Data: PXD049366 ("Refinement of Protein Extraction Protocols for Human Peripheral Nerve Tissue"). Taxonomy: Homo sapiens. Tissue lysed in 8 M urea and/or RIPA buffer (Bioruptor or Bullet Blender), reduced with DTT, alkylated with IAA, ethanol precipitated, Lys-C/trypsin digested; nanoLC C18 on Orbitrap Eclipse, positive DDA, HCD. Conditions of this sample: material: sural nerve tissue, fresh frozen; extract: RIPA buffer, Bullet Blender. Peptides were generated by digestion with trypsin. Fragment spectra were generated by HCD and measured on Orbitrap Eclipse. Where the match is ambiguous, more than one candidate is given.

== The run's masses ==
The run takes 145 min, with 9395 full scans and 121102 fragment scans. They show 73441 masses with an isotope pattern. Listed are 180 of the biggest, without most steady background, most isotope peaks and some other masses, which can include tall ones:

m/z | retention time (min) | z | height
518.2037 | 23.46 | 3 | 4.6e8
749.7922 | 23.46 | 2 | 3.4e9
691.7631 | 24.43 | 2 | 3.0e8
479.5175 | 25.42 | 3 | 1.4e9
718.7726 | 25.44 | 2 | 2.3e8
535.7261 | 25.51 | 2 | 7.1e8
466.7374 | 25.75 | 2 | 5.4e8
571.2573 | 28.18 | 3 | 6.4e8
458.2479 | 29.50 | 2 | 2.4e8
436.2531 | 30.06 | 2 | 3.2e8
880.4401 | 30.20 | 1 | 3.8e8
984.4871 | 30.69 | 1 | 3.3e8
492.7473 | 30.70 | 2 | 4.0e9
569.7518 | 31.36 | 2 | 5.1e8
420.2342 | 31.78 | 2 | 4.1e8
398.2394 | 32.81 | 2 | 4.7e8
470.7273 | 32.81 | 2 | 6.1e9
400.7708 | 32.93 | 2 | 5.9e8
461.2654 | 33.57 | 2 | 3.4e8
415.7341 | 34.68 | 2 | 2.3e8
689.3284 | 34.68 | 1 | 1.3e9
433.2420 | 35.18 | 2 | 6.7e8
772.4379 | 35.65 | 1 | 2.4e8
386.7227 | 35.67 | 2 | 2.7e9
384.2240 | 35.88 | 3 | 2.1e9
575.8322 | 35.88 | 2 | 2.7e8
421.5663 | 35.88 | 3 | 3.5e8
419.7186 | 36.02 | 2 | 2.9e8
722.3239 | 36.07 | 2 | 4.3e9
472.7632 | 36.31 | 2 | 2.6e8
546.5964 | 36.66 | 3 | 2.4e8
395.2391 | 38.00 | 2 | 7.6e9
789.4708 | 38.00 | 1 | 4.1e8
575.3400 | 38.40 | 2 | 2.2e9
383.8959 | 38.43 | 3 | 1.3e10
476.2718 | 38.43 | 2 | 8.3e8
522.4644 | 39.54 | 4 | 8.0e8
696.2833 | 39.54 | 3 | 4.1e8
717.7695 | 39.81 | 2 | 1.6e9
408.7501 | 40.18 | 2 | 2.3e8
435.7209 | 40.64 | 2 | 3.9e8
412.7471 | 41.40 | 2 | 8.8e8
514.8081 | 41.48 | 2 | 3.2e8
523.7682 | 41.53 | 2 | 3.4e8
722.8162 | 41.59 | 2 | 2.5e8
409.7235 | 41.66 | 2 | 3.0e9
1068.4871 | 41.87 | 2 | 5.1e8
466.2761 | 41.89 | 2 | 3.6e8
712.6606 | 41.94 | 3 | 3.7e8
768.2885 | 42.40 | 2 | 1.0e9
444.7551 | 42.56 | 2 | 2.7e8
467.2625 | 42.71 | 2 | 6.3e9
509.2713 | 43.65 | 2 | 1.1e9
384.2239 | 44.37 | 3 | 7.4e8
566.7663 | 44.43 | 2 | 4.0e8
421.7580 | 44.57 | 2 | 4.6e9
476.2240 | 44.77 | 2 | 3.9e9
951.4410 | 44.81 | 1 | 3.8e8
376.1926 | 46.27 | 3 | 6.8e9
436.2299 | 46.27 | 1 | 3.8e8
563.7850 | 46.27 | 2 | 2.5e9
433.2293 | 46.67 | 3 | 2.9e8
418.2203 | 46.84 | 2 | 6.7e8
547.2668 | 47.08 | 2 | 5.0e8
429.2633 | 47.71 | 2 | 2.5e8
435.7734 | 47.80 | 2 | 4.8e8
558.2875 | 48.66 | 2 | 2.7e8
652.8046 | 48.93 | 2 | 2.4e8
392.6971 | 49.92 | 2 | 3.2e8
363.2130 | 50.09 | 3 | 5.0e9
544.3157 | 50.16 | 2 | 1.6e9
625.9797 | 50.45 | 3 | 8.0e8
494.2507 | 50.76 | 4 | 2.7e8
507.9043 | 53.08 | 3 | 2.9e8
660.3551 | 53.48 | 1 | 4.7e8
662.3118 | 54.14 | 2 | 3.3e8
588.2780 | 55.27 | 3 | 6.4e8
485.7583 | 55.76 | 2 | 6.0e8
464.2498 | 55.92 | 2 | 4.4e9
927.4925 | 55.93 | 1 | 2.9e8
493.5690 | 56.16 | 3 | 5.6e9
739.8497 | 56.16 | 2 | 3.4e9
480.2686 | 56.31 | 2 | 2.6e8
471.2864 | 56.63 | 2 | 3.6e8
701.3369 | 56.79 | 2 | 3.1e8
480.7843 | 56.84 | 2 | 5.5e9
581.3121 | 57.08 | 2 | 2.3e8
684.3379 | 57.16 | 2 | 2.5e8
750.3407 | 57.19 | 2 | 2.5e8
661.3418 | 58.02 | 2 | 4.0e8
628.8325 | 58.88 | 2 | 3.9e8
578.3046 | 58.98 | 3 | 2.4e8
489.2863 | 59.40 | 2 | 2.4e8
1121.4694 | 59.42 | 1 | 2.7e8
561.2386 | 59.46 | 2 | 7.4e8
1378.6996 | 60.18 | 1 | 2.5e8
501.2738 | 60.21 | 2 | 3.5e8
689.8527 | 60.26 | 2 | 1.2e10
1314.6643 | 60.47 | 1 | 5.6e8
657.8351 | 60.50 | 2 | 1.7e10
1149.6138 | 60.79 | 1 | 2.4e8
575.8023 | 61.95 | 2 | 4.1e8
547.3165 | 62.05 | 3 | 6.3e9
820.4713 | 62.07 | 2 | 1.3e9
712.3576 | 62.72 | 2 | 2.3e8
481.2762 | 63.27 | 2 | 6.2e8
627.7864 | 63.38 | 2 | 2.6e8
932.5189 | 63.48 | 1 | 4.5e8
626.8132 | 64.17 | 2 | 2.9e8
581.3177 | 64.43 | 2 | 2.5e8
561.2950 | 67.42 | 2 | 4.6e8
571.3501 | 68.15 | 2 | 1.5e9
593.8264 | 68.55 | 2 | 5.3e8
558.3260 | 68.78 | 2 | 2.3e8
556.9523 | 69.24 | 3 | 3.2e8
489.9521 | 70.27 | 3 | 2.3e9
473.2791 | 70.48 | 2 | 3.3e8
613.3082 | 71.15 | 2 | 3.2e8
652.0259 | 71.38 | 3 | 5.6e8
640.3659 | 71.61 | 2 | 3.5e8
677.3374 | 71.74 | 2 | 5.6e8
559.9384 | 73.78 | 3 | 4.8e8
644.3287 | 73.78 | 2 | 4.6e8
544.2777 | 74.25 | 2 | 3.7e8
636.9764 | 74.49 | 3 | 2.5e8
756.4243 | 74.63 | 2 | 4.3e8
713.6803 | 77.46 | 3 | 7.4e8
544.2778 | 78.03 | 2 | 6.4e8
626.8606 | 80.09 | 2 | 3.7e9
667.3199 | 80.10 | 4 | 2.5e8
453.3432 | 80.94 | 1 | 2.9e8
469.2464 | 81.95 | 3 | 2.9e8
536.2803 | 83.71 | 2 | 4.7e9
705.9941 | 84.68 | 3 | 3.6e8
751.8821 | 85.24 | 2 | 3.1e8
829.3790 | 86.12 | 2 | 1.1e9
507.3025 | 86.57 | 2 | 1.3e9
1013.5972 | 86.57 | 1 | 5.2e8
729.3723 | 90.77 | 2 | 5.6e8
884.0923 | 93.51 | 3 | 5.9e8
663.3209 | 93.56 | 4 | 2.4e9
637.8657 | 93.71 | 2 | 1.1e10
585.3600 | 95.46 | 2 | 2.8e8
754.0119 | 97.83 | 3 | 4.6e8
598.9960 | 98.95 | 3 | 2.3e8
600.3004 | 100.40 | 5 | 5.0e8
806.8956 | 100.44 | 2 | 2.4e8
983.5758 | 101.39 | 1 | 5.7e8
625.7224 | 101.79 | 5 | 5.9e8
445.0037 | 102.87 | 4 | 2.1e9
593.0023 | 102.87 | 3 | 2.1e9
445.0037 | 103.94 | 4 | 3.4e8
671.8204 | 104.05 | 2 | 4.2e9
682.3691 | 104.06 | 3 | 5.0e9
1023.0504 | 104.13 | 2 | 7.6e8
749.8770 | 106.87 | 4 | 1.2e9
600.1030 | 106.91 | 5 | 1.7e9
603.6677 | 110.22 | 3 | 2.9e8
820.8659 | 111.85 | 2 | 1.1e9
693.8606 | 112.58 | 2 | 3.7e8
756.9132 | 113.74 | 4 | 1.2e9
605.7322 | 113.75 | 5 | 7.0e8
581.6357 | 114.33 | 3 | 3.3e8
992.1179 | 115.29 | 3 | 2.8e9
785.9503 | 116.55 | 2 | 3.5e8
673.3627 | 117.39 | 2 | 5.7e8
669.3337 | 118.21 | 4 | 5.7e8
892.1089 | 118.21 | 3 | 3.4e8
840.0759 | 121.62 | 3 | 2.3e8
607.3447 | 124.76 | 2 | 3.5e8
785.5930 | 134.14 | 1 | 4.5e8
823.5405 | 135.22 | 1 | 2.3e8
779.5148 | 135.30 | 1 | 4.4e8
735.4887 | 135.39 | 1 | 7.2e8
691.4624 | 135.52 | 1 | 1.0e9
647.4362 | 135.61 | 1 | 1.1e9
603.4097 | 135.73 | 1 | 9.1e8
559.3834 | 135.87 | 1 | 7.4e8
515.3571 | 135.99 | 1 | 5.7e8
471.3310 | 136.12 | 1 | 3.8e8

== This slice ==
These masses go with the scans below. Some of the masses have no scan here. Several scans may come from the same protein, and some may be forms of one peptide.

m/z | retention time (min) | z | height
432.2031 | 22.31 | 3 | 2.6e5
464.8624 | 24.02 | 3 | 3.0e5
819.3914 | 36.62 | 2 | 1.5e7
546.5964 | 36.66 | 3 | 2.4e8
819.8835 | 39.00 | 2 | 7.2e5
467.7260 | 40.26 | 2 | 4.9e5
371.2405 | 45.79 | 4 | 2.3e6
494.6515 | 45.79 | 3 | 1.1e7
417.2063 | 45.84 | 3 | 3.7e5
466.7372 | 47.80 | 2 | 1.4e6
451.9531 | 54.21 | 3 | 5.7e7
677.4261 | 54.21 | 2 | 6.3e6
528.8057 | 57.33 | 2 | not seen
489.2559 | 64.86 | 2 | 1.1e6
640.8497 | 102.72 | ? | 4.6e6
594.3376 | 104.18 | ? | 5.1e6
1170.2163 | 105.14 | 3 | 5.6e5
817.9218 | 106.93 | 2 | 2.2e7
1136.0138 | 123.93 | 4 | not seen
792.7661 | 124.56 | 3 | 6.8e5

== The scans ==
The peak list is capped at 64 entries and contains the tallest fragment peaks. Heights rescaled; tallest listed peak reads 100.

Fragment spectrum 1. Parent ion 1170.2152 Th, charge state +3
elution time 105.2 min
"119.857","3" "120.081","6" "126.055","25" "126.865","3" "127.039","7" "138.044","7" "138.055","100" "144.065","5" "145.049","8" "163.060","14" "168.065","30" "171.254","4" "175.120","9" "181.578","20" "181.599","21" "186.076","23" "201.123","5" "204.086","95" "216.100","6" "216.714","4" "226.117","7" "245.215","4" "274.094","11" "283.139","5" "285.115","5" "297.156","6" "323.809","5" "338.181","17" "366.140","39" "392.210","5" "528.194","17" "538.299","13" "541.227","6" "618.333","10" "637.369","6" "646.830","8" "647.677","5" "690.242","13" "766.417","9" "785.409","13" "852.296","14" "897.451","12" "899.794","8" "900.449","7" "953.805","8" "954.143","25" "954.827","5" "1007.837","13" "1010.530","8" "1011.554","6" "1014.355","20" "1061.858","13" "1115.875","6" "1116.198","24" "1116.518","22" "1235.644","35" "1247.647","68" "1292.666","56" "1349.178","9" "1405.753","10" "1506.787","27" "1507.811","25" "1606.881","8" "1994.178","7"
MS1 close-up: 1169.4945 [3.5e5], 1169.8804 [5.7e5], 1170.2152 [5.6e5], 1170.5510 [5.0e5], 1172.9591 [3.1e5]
Proposed sequence: VSVNTAN(HexNAc2Hex5)VTLGPQLMEVTVYR selected as M+1
Match confidence: good, 90%
Lower-ranked matches: n/a
Interpreted peaks: oxonium HexNAc fragment = 138.055, oxonium HexNAc fragment = 144.065, oxonium HexNAc-2H2O = 168.065, y1 = 175.120, oxonium HexNAc-H2O = 186.076, internal VT = 201.123, oxonium HexNAc = 204.086, internal PQ = 226.117, internal GPQ = 283.139, y2 = 338.181, oxonium HexHexNAc = 366.140, oxonium Hex2HexNAc = 528.194, y4 = 538.299, y10^2 = 618.333, y5 = 637.369, y11^2 = 646.830, y6 = 766.417, b8 = 785.409, y7 = 897.451, Y2^3 = 899.794, Y3^3 = 953.805, Y3^3 13C = 954.143, Y4^3 = 1007.837, y8 = 1010.530, Y5^3 = 1061.858, y10 = 1235.644, Y1^2 = 1247.647, y11 = 1292.666, Y2^2 = 1349.178, y12 = 1405.753, y13 = 1506.787, b15-H2O = 1507.811

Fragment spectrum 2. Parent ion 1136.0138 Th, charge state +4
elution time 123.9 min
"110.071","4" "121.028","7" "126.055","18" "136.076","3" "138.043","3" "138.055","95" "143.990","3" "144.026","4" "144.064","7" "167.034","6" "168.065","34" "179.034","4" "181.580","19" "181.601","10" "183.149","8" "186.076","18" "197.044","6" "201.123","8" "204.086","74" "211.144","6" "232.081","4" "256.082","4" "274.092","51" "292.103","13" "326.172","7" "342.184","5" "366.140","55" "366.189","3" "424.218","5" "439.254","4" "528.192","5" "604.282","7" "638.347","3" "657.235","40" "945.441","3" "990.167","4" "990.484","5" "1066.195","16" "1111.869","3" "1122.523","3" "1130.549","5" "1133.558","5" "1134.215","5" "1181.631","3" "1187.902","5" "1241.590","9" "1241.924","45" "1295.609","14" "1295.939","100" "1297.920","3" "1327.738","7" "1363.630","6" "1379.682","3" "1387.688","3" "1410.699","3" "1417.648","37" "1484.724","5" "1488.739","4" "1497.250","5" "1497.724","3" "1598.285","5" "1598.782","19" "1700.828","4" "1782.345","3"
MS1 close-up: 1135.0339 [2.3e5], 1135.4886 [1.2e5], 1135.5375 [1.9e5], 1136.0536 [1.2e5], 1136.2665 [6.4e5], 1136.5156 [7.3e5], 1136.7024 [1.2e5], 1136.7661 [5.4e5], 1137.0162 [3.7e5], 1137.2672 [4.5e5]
Proposed sequence: unknown

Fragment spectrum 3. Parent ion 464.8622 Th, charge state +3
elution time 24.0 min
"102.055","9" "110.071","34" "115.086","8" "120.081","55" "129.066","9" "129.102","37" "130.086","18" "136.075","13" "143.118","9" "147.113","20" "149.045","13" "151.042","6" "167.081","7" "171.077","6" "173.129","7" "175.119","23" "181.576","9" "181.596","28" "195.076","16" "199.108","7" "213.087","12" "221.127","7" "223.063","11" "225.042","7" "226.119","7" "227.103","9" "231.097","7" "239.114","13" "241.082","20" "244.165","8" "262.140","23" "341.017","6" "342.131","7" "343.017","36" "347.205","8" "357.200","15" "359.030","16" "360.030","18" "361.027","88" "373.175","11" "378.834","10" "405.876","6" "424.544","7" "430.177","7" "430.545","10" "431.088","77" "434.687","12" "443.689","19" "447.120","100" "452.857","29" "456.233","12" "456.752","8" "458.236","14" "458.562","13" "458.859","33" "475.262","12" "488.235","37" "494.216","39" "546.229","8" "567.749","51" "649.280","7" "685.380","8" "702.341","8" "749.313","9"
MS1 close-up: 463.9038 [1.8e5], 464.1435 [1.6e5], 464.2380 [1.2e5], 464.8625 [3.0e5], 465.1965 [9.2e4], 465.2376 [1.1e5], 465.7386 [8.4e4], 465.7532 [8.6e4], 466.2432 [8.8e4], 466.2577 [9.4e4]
Proposed sequence: EEFTHTC(cam)PEDK
Match confidence: firm, 99%
Lower-ranked matches: n/a
Interpreted peaks: a1 = 102.055, immonium H = 110.071, immonium F = 120.081, y1-H2O = 129.102, y1-NH3 = 130.086, y1 = 147.113, a2 = 231.097, b2-H2O = 241.082, y2 = 262.140, internal PED = 342.131, y3-H2O = 373.175, y9^3 = 378.834, y7-H2O^2 = 434.687, y7^2 = 443.689, precursor-H2O^3 = 458.859, y4 = 488.235, y8^2 = 494.216, y9^2 = 567.749, y6 = 749.313

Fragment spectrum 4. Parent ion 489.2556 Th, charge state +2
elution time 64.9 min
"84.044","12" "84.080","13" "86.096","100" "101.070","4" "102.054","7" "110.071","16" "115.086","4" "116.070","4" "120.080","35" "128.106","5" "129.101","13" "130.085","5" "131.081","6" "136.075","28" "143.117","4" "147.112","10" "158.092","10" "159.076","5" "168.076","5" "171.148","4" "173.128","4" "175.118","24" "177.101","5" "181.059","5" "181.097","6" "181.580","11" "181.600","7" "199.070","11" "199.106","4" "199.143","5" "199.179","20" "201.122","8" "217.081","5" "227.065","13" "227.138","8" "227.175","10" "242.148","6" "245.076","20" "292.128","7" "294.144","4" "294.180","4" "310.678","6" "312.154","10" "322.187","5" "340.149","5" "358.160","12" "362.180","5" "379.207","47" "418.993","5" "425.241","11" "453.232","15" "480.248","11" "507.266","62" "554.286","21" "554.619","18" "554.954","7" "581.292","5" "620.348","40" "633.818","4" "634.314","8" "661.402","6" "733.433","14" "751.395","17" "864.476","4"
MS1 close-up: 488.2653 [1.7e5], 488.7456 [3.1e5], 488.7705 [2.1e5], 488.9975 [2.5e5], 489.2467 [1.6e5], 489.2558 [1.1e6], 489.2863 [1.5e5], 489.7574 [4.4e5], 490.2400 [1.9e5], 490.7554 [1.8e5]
Proposed sequence: EDIIQGFR
Match confidence: firm, 99%
Lower-ranked matches: n/a
Interpreted peaks: immonium E-H2O = 84.044, immonium L/I = 86.096, immonium Q = 101.070, a1 = 102.054, immonium F = 120.080, y1-NH3 = 158.092, y1 = 175.118, internal II-CO = 199.179, a2 = 217.081, b2-H2O = 227.065, internal II = 227.175, internal IQ = 242.148, b2 = 245.076, y5^2 = 310.678, y2 = 322.187, b3-H2O = 340.149, b3 = 358.160, y3-NH3 = 362.180, y3 = 379.207, b4-H2O = 453.232, precursor-H2O^2 = 480.248, y4 = 507.266, b5-H2O = 581.292, y5 = 620.348, y6 = 733.433

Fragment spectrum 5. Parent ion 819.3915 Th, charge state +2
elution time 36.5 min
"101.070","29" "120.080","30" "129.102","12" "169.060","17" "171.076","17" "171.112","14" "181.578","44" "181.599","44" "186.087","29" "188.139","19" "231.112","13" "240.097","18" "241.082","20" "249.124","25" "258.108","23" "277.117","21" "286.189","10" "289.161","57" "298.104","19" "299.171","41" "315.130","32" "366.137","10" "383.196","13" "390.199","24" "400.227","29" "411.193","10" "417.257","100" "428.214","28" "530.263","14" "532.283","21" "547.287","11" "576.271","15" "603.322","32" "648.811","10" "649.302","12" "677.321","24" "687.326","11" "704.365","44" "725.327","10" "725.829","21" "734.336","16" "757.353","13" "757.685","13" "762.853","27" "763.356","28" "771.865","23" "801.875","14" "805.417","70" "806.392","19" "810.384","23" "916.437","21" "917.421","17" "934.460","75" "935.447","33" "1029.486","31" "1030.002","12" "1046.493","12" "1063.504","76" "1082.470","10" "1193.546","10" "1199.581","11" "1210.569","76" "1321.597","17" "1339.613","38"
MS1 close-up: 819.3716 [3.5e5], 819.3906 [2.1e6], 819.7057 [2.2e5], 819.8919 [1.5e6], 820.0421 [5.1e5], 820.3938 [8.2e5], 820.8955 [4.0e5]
Proposed sequence: LGQEFEETTADNRK
Match confidence: firm, 99%
Lower-ranked matches: n/a
Interpreted peaks: immonium Q = 101.070, immonium F = 120.080, y1-H2O = 129.102, b2 = 171.112, internal GQ = 186.087, internal QE-H2O = 240.097, internal EF-CO = 249.124, internal QE = 258.108, internal EF = 277.117, y2-NH3 = 286.189, b3 = 299.171, internal GQE = 315.130, y3-NH3 = 400.227, y3 = 417.257, b4 = 428.214, y4 = 532.283, y5 = 603.322, y6 = 704.365, y12-H2O^2 = 725.327, y12-NH3^2 = 725.829, y12^2 = 734.336, y13^2 = 762.853, y13^2 13C = 763.356, y7 = 805.417, precursor-H2O^2 = 810.384, y8 = 934.460, y9 = 1063.504, y10-NH3 = 1193.546, y10 = 1210.569, y11-H2O = 1321.597, y11 = 1339.613

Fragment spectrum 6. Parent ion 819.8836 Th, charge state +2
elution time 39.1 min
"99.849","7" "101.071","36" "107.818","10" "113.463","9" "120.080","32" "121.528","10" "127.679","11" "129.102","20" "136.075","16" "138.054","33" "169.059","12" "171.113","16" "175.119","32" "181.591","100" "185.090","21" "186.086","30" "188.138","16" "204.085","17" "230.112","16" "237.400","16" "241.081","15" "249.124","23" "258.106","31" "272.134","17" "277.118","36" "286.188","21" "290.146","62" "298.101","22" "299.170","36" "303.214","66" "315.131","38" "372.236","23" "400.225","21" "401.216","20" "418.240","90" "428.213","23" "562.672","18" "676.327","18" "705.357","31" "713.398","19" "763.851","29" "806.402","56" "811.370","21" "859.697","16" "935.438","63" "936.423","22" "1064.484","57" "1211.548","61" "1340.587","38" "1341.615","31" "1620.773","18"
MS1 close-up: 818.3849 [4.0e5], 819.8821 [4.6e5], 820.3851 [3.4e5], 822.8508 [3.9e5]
Against scan 5, this peptide measures about 0.98 Da heavier. Recurring here: scan 5's b2, b3 and b4. Shifted by that mass: scan 5's y3 to 418.240, y6 to 705.357, y7 to 806.402, y8 to 935.438, y9 to 1064.484.
Proposed sequence: LGQEFEETTADN(deam)RK
Match confidence: firm, 99%
Lower-ranked matches: n/a
Interpreted peaks: immonium Q = 101.071, immonium F = 120.080, y1-H2O = 129.102, b2 = 171.113, internal GQ = 186.086, internal QE-CO = 230.112, internal EF-CO = 249.124, internal QE = 258.106, internal N(deam)R = 272.134, internal EF = 277.118, y2-NH3 = 286.188, b3 = 299.170, y2 = 303.214, internal GQE = 315.131, y3-NH3 = 401.216, y3 = 418.240, b4 = 428.213, y6 = 705.357, y7 = 806.402, precursor-NH3^2 = 811.370, y8 = 935.438, y9 = 1064.484, y10 = 1211.548, y11 = 1340.587

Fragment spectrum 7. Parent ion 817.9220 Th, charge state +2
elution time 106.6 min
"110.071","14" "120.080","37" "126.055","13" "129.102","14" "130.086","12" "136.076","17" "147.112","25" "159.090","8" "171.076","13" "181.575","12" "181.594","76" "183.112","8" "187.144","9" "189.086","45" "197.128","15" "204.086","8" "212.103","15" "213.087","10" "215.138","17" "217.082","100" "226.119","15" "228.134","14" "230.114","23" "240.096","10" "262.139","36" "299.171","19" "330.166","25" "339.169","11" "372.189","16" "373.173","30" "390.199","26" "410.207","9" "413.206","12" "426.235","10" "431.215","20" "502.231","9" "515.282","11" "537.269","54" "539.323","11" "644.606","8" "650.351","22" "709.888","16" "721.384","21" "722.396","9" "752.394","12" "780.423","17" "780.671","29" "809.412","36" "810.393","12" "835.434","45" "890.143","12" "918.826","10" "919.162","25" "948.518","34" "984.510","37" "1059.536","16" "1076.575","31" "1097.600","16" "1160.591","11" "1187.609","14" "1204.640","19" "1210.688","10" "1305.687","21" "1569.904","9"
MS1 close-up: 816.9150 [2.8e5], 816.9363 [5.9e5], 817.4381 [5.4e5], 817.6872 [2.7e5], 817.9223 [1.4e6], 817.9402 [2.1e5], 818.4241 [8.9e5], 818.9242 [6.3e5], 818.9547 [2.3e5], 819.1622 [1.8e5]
Proposed sequence: SELTQQLNALFQDK
Match confidence: firm, 99%
Lower-ranked matches: n/a
Interpreted peaks: immonium F = 120.080, y1-H2O = 129.102, y1-NH3 = 130.086, y1 = 147.112, internal LT-CO = 187.144, a2 = 189.086, internal LT-H2O = 197.128, internal TQ-H2O = 212.103, internal LT = 215.138, b2 = 217.082, internal LN = 228.134, internal TQ = 230.114, y2 = 262.139, internal LNA = 299.171, b3 = 330.166, y3-H2O = 372.189, y3-NH3 = 373.173, y3 = 390.199, b4-H2O = 413.206, b4 = 431.215, y4 = 537.269, y5 = 650.351, y12^2 = 709.888, y6 = 721.384, precursor-NH3^2 = 809.412, y7 = 835.434, y8 = 948.518, y9 = 1076.575, y10-NH3 = 1187.609, y10 = 1204.640, y11 = 1305.687

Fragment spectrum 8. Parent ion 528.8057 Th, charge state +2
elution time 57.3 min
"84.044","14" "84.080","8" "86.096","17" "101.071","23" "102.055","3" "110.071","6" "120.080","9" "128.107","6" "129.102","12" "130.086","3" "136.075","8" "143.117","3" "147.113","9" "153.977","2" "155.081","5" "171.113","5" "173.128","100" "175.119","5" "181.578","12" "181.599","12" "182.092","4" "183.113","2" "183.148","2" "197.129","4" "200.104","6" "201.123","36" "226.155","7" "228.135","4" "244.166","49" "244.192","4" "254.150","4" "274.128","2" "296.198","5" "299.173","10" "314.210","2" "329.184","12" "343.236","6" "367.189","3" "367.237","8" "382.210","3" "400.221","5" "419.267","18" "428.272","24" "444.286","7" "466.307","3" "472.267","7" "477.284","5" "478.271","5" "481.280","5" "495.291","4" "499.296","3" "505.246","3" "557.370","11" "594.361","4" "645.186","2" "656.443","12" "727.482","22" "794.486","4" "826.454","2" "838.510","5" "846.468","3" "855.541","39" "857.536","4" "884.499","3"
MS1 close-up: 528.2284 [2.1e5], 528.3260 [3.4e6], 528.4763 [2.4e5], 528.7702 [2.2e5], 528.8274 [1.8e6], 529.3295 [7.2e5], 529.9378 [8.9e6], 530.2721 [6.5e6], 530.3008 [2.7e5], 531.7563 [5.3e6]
Proposed sequence: GLQTNVSIPK
Match confidence: firm, 98%
Lower-ranked matches: n/a
Interpreted peaks: immonium Q-NH3 = 84.044, immonium K-NH3 = 84.080, immonium L/I = 86.096, immonium Q = 101.071, y1-H2O = 129.102, y1-NH3 = 130.086, a2 = 143.117, y1 = 147.113, b2 = 171.113, y2-H2O = 226.155, y2 = 244.166, b3 = 299.173, b4-H2O = 382.210, b4 = 400.221, y4 = 444.286

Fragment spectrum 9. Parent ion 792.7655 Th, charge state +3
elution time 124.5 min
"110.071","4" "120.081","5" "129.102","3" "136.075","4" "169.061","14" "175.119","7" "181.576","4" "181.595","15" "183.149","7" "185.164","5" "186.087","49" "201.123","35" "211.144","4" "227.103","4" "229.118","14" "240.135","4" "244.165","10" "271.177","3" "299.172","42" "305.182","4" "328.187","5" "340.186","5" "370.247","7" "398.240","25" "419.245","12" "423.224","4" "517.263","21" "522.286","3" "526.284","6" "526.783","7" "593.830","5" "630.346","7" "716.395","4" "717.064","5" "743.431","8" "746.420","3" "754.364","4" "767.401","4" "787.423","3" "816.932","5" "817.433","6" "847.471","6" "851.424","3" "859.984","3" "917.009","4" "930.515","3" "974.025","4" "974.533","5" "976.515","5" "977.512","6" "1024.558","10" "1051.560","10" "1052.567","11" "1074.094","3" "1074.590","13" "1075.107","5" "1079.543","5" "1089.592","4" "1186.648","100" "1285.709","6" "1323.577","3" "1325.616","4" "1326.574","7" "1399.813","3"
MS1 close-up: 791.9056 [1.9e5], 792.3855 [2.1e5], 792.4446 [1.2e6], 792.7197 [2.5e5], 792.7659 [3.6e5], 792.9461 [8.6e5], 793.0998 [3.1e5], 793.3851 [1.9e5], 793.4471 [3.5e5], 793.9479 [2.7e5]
Proposed sequence: DLVPRPDSPAQQLKSPFQPVR selected as M+1
Match confidence: tentative, 45%
Lower-ranked matches: something else - tentative, 55%
Interpreted peaks: immonium F = 120.081, y1 = 175.119, a2 = 201.123, b2 = 229.118, b3 = 328.187, y19^3 = 716.395, y6 = 743.431, b15^2 = 816.932, b15^2 13C = 817.433, b9 = 977.512, y18^2 = 1024.558, b19^2 = 1051.560, y19^2 = 1074.094, y19^2 13C = 1074.590

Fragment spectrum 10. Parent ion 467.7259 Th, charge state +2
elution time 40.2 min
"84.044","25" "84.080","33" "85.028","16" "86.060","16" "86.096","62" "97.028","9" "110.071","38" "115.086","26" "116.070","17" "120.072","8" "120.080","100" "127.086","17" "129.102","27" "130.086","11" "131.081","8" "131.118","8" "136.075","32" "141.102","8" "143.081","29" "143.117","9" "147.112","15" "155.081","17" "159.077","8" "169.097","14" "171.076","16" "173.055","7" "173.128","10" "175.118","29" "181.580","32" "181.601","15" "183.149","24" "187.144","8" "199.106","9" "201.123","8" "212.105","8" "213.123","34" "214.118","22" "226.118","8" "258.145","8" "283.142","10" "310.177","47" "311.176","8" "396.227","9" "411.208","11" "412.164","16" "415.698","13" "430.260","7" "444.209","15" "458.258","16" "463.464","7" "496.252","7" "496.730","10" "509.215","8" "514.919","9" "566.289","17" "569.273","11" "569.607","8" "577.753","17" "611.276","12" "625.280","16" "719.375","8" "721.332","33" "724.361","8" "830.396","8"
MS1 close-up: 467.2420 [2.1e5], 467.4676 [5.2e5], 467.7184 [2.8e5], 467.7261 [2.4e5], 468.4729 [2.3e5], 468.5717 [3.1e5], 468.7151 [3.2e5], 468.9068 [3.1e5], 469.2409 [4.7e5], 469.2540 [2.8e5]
Proposed sequence: AAAPGPC(cam)PPP
Match confidence: firm, 99%
Lower-ranked matches: n/a
Interpreted peaks: a2 = 115.086, y1 = 116.070, b2 = 143.081, y2 = 213.123, b3 = 214.118, internal APG = 226.118, y3 = 310.177, b4 = 311.176, internal PGPC(cam) = 412.164, internal PGPC(cam)P = 509.215, b7 = 625.280, y7 = 721.332

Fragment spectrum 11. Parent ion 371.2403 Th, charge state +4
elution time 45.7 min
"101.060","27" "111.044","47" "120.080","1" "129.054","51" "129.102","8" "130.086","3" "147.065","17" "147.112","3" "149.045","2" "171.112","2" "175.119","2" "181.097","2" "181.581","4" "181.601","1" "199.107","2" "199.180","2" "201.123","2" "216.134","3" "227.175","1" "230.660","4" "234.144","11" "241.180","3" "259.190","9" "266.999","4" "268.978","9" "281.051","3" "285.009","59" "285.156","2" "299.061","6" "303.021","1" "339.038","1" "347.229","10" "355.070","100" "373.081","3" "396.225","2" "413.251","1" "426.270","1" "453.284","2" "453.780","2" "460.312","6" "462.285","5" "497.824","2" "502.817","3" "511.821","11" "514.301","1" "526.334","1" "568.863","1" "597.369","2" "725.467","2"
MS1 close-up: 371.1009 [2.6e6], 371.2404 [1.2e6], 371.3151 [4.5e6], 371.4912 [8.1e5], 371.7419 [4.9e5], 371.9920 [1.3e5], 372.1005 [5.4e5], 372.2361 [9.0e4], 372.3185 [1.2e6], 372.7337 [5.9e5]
Proposed sequence: KLGNLAKPTVIISK
Match confidence: firm, 99%
Lower-ranked matches: n/a
Interpreted peaks: y1-H2O = 129.102, y1-NH3 = 130.086, y1 = 147.112, y2-H2O = 216.134, y4^2 = 230.660, y2 = 234.144, y3 = 347.229, b4-NH3 = 396.225, b4 = 413.251, b9-H2O^2 = 453.284, y4 = 460.312, b9^2 = 462.285, b10-H2O^2 = 502.817, b10^2 = 511.821, b5 = 526.334, b6 = 597.369, b7 = 725.467

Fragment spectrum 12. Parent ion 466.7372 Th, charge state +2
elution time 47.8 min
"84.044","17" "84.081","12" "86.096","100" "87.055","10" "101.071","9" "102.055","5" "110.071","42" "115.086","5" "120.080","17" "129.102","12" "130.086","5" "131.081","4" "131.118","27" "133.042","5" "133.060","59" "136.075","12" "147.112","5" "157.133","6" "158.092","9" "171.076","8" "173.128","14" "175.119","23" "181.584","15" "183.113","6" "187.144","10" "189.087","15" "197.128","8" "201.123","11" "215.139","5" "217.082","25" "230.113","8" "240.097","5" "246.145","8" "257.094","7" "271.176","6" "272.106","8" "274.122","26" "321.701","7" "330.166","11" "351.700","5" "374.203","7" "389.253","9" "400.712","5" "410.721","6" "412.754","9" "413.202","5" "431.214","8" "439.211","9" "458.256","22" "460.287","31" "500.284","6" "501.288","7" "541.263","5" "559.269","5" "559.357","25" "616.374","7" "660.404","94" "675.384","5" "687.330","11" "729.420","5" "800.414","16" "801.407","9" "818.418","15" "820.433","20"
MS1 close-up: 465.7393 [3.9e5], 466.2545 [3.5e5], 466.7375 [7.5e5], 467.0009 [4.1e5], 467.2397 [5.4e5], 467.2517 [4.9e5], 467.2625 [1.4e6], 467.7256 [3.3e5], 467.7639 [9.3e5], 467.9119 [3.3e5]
Relative to scan 7, this peptide measures about 702.37 Da lighter. Shared peaks include that scan's b2, b3 and b4. Shifted by that mass: scan 7's y7 to 133.060 (y1 here), y8 to 246.145 (y2 here), y9 to 374.203 (y3 here).
Proposed sequence: SELTQQLN
Match confidence: firm, 99%
Lower-ranked matches: n/a
Interpreted peaks: immonium E-H2O = 84.044, immonium L/I = 86.096, immonium N = 87.055, immonium Q = 101.071, immonium E = 102.055, y1 = 133.060, a2 = 189.087, b2 = 217.082, y2 = 246.145, b3 = 330.166, y3 = 374.203, b4-H2O = 413.202, b4 = 431.214, b5-H2O = 541.263, b5 = 559.269, b6 = 687.330, b7 = 800.414

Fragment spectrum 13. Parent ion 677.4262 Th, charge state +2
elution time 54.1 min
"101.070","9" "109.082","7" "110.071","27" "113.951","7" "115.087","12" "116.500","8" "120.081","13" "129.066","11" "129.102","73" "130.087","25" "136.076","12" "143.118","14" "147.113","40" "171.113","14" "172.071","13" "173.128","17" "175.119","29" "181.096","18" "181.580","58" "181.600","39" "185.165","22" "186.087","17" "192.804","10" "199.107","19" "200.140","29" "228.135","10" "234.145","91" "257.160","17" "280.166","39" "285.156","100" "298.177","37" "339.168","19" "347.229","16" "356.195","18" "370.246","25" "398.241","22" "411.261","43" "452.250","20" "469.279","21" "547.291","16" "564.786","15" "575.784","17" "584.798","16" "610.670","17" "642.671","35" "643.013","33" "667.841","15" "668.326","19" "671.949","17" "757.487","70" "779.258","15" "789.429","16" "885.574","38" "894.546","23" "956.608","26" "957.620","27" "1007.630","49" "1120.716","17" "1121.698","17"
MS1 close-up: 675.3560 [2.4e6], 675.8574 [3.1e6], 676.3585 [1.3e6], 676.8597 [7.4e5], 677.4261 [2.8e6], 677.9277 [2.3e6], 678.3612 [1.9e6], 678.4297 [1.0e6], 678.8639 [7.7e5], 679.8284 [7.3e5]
Compared with scan 11, the neutral mass is about 128.09 Da lighter. The peaks in common include scan 11's y1, y2 and y3. Moved by the same mass: scan 11's b4 to 285.156 (b3 here), b5 to 398.241 (b4 here), b6 to 469.279 (b5 here).
Proposed sequence: LGNLAKPTVIISK
Match confidence: firm, 99%
Lower-ranked matches: n/a
Interpreted peaks: y1-H2O = 129.102, y1-NH3 = 130.087, a2 = 143.118, y1 = 147.113, b2 = 171.113, internal GN = 172.071, internal PT-H2O = 181.096, internal PT = 199.107, internal AK = 200.140, internal NL = 228.135, y2 = 234.145, a3 = 257.160, internal PTV-H2O = 280.166, b3 = 285.156, internal PTV = 298.177, y3 = 347.229, internal GNLA = 356.195, y7-H2O^2 = 370.246, b4 = 398.241, internal PTVI = 411.261, b5-NH3 = 452.250, b5 = 469.279, y7 = 757.487, y8 = 885.574, b9 = 894.546, y9 = 956.608, y9 13C = 957.620, b10 = 1007.630, b11 = 1120.716

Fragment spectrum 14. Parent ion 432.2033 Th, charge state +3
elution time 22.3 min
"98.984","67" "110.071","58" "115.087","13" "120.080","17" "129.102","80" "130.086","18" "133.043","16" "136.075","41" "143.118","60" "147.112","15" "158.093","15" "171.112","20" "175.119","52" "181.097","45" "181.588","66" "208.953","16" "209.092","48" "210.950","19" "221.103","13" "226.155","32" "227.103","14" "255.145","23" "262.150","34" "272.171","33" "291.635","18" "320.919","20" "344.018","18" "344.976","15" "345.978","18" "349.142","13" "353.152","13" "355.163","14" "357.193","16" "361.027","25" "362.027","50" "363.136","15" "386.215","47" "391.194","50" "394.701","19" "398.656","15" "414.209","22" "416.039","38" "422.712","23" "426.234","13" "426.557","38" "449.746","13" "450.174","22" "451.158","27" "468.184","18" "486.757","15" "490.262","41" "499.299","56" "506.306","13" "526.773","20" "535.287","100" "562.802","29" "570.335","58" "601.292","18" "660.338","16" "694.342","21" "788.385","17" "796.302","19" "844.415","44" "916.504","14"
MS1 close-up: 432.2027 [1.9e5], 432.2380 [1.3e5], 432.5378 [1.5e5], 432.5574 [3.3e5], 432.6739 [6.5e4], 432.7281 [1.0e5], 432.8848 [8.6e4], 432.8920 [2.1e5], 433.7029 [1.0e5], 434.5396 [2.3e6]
Proposed sequence: QHSDPC(cam)ALNPR
Match confidence: firm, 99%
Lower-ranked matches: n/a
Interpreted peaks: immonium H = 110.071, immonium C(cam) = 133.043, y1-NH3 = 158.093, y1 = 175.119, y2-NH3 = 255.145, y2 = 272.171, b3 = 353.152, b6^2 = 363.136, y3 = 386.215, b7^2 = 398.656, y7^2 = 414.209, b4-H2O = 450.174, b4-NH3 = 451.158, b4 = 468.184, y4 = 499.299, y5 = 570.335, b7 = 796.302

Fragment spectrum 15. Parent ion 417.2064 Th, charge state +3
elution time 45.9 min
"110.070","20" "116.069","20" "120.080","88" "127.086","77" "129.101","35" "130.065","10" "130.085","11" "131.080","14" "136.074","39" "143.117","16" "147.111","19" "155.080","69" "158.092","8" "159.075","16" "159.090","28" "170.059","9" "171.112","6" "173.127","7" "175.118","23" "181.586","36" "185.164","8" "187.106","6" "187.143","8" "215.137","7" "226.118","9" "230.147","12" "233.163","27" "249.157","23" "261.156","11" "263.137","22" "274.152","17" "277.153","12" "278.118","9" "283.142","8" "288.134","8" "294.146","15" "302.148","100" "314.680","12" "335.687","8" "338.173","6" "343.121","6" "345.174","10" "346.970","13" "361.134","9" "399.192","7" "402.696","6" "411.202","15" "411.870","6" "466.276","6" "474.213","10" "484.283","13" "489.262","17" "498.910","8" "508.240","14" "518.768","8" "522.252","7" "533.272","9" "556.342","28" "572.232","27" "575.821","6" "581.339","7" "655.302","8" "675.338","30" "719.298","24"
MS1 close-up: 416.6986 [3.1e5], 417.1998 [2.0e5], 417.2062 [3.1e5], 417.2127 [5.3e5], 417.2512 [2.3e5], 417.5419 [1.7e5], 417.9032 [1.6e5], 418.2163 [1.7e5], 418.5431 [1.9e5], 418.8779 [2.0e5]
Proposed sequence: SASDLTWDNLK
Match confidence: firm, 99%
Lower-ranked matches: n/a
Interpreted peaks: y1-H2O = 129.101, y1-NH3 = 130.085, a2 = 131.080, y1 = 147.111, b2 = 159.075, immonium W = 159.090, y5^2 = 338.173, b4-H2O = 343.121, b4 = 361.134, precursor-H2O^3 = 411.202, b5 = 474.213, y4 = 489.262, y5 = 675.338

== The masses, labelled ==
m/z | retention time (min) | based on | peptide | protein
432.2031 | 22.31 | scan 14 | QHSDPC(cam)ALNPR | VWF
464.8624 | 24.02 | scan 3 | EEFTHTC(cam)PEDK | CLIC2
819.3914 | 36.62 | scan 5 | LGQEFEETTADNRK | PMP2
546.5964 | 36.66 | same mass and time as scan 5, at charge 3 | LGQEFEETTADNRK | PMP2
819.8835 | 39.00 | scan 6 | LGQEFEETTADN(deam)RK | PMP2
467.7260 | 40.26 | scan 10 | AAAPGPC(cam)PPP | GPNMB
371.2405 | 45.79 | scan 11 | KLGNLAKPTVIISK | PMP2
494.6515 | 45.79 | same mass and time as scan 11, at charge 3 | KLGNLAKPTVIISK | PMP2
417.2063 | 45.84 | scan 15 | SASDLTWDNLK | TF
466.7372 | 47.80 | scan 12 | SELTQQLN | APOA4
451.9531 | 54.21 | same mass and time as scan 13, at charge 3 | LGNLAKPTVIISK | PMP2
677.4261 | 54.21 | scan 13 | LGNLAKPTVIISK | PMP2
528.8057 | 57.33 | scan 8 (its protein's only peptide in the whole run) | GLQTNVSIPK | BLTP1 (rests on one peptide)
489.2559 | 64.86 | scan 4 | EDIIQGFR | XRCC5
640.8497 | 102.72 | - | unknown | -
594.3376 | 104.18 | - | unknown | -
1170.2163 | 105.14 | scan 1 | VSVNTAN(HexNAc2Hex5)VTLGPQLMEVTVYR selected as M+1 | GPNMB
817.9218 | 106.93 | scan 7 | SELTQQLNALFQDK | APOA4
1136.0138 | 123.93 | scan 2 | unknown | -
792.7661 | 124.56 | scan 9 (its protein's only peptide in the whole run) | DLVPRPDSPAQQLKSPFQPVR selected as M+1 (only a guess) | IRX1, if the peptide is right (rests on one peptide)

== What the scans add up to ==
- Scans 1 and 10: 2 peptides of Transmembrane glycoprotein NMB (GPNMB, Q14956). These scans cover residues 194-214 and 317-326 of its 572 residues.
- Scans 5, 6, 11 and 13: 3 peptides of Myelin P2 protein (PMP2, P02689). These scans cover residues 32-45 and 67-80 of its 132 residues.
- Scans 7 and 12: 2 peptides of Apolipoprotein A-IV (APOA4, P06727). These scans cover residues 52-65 of its 396 residues.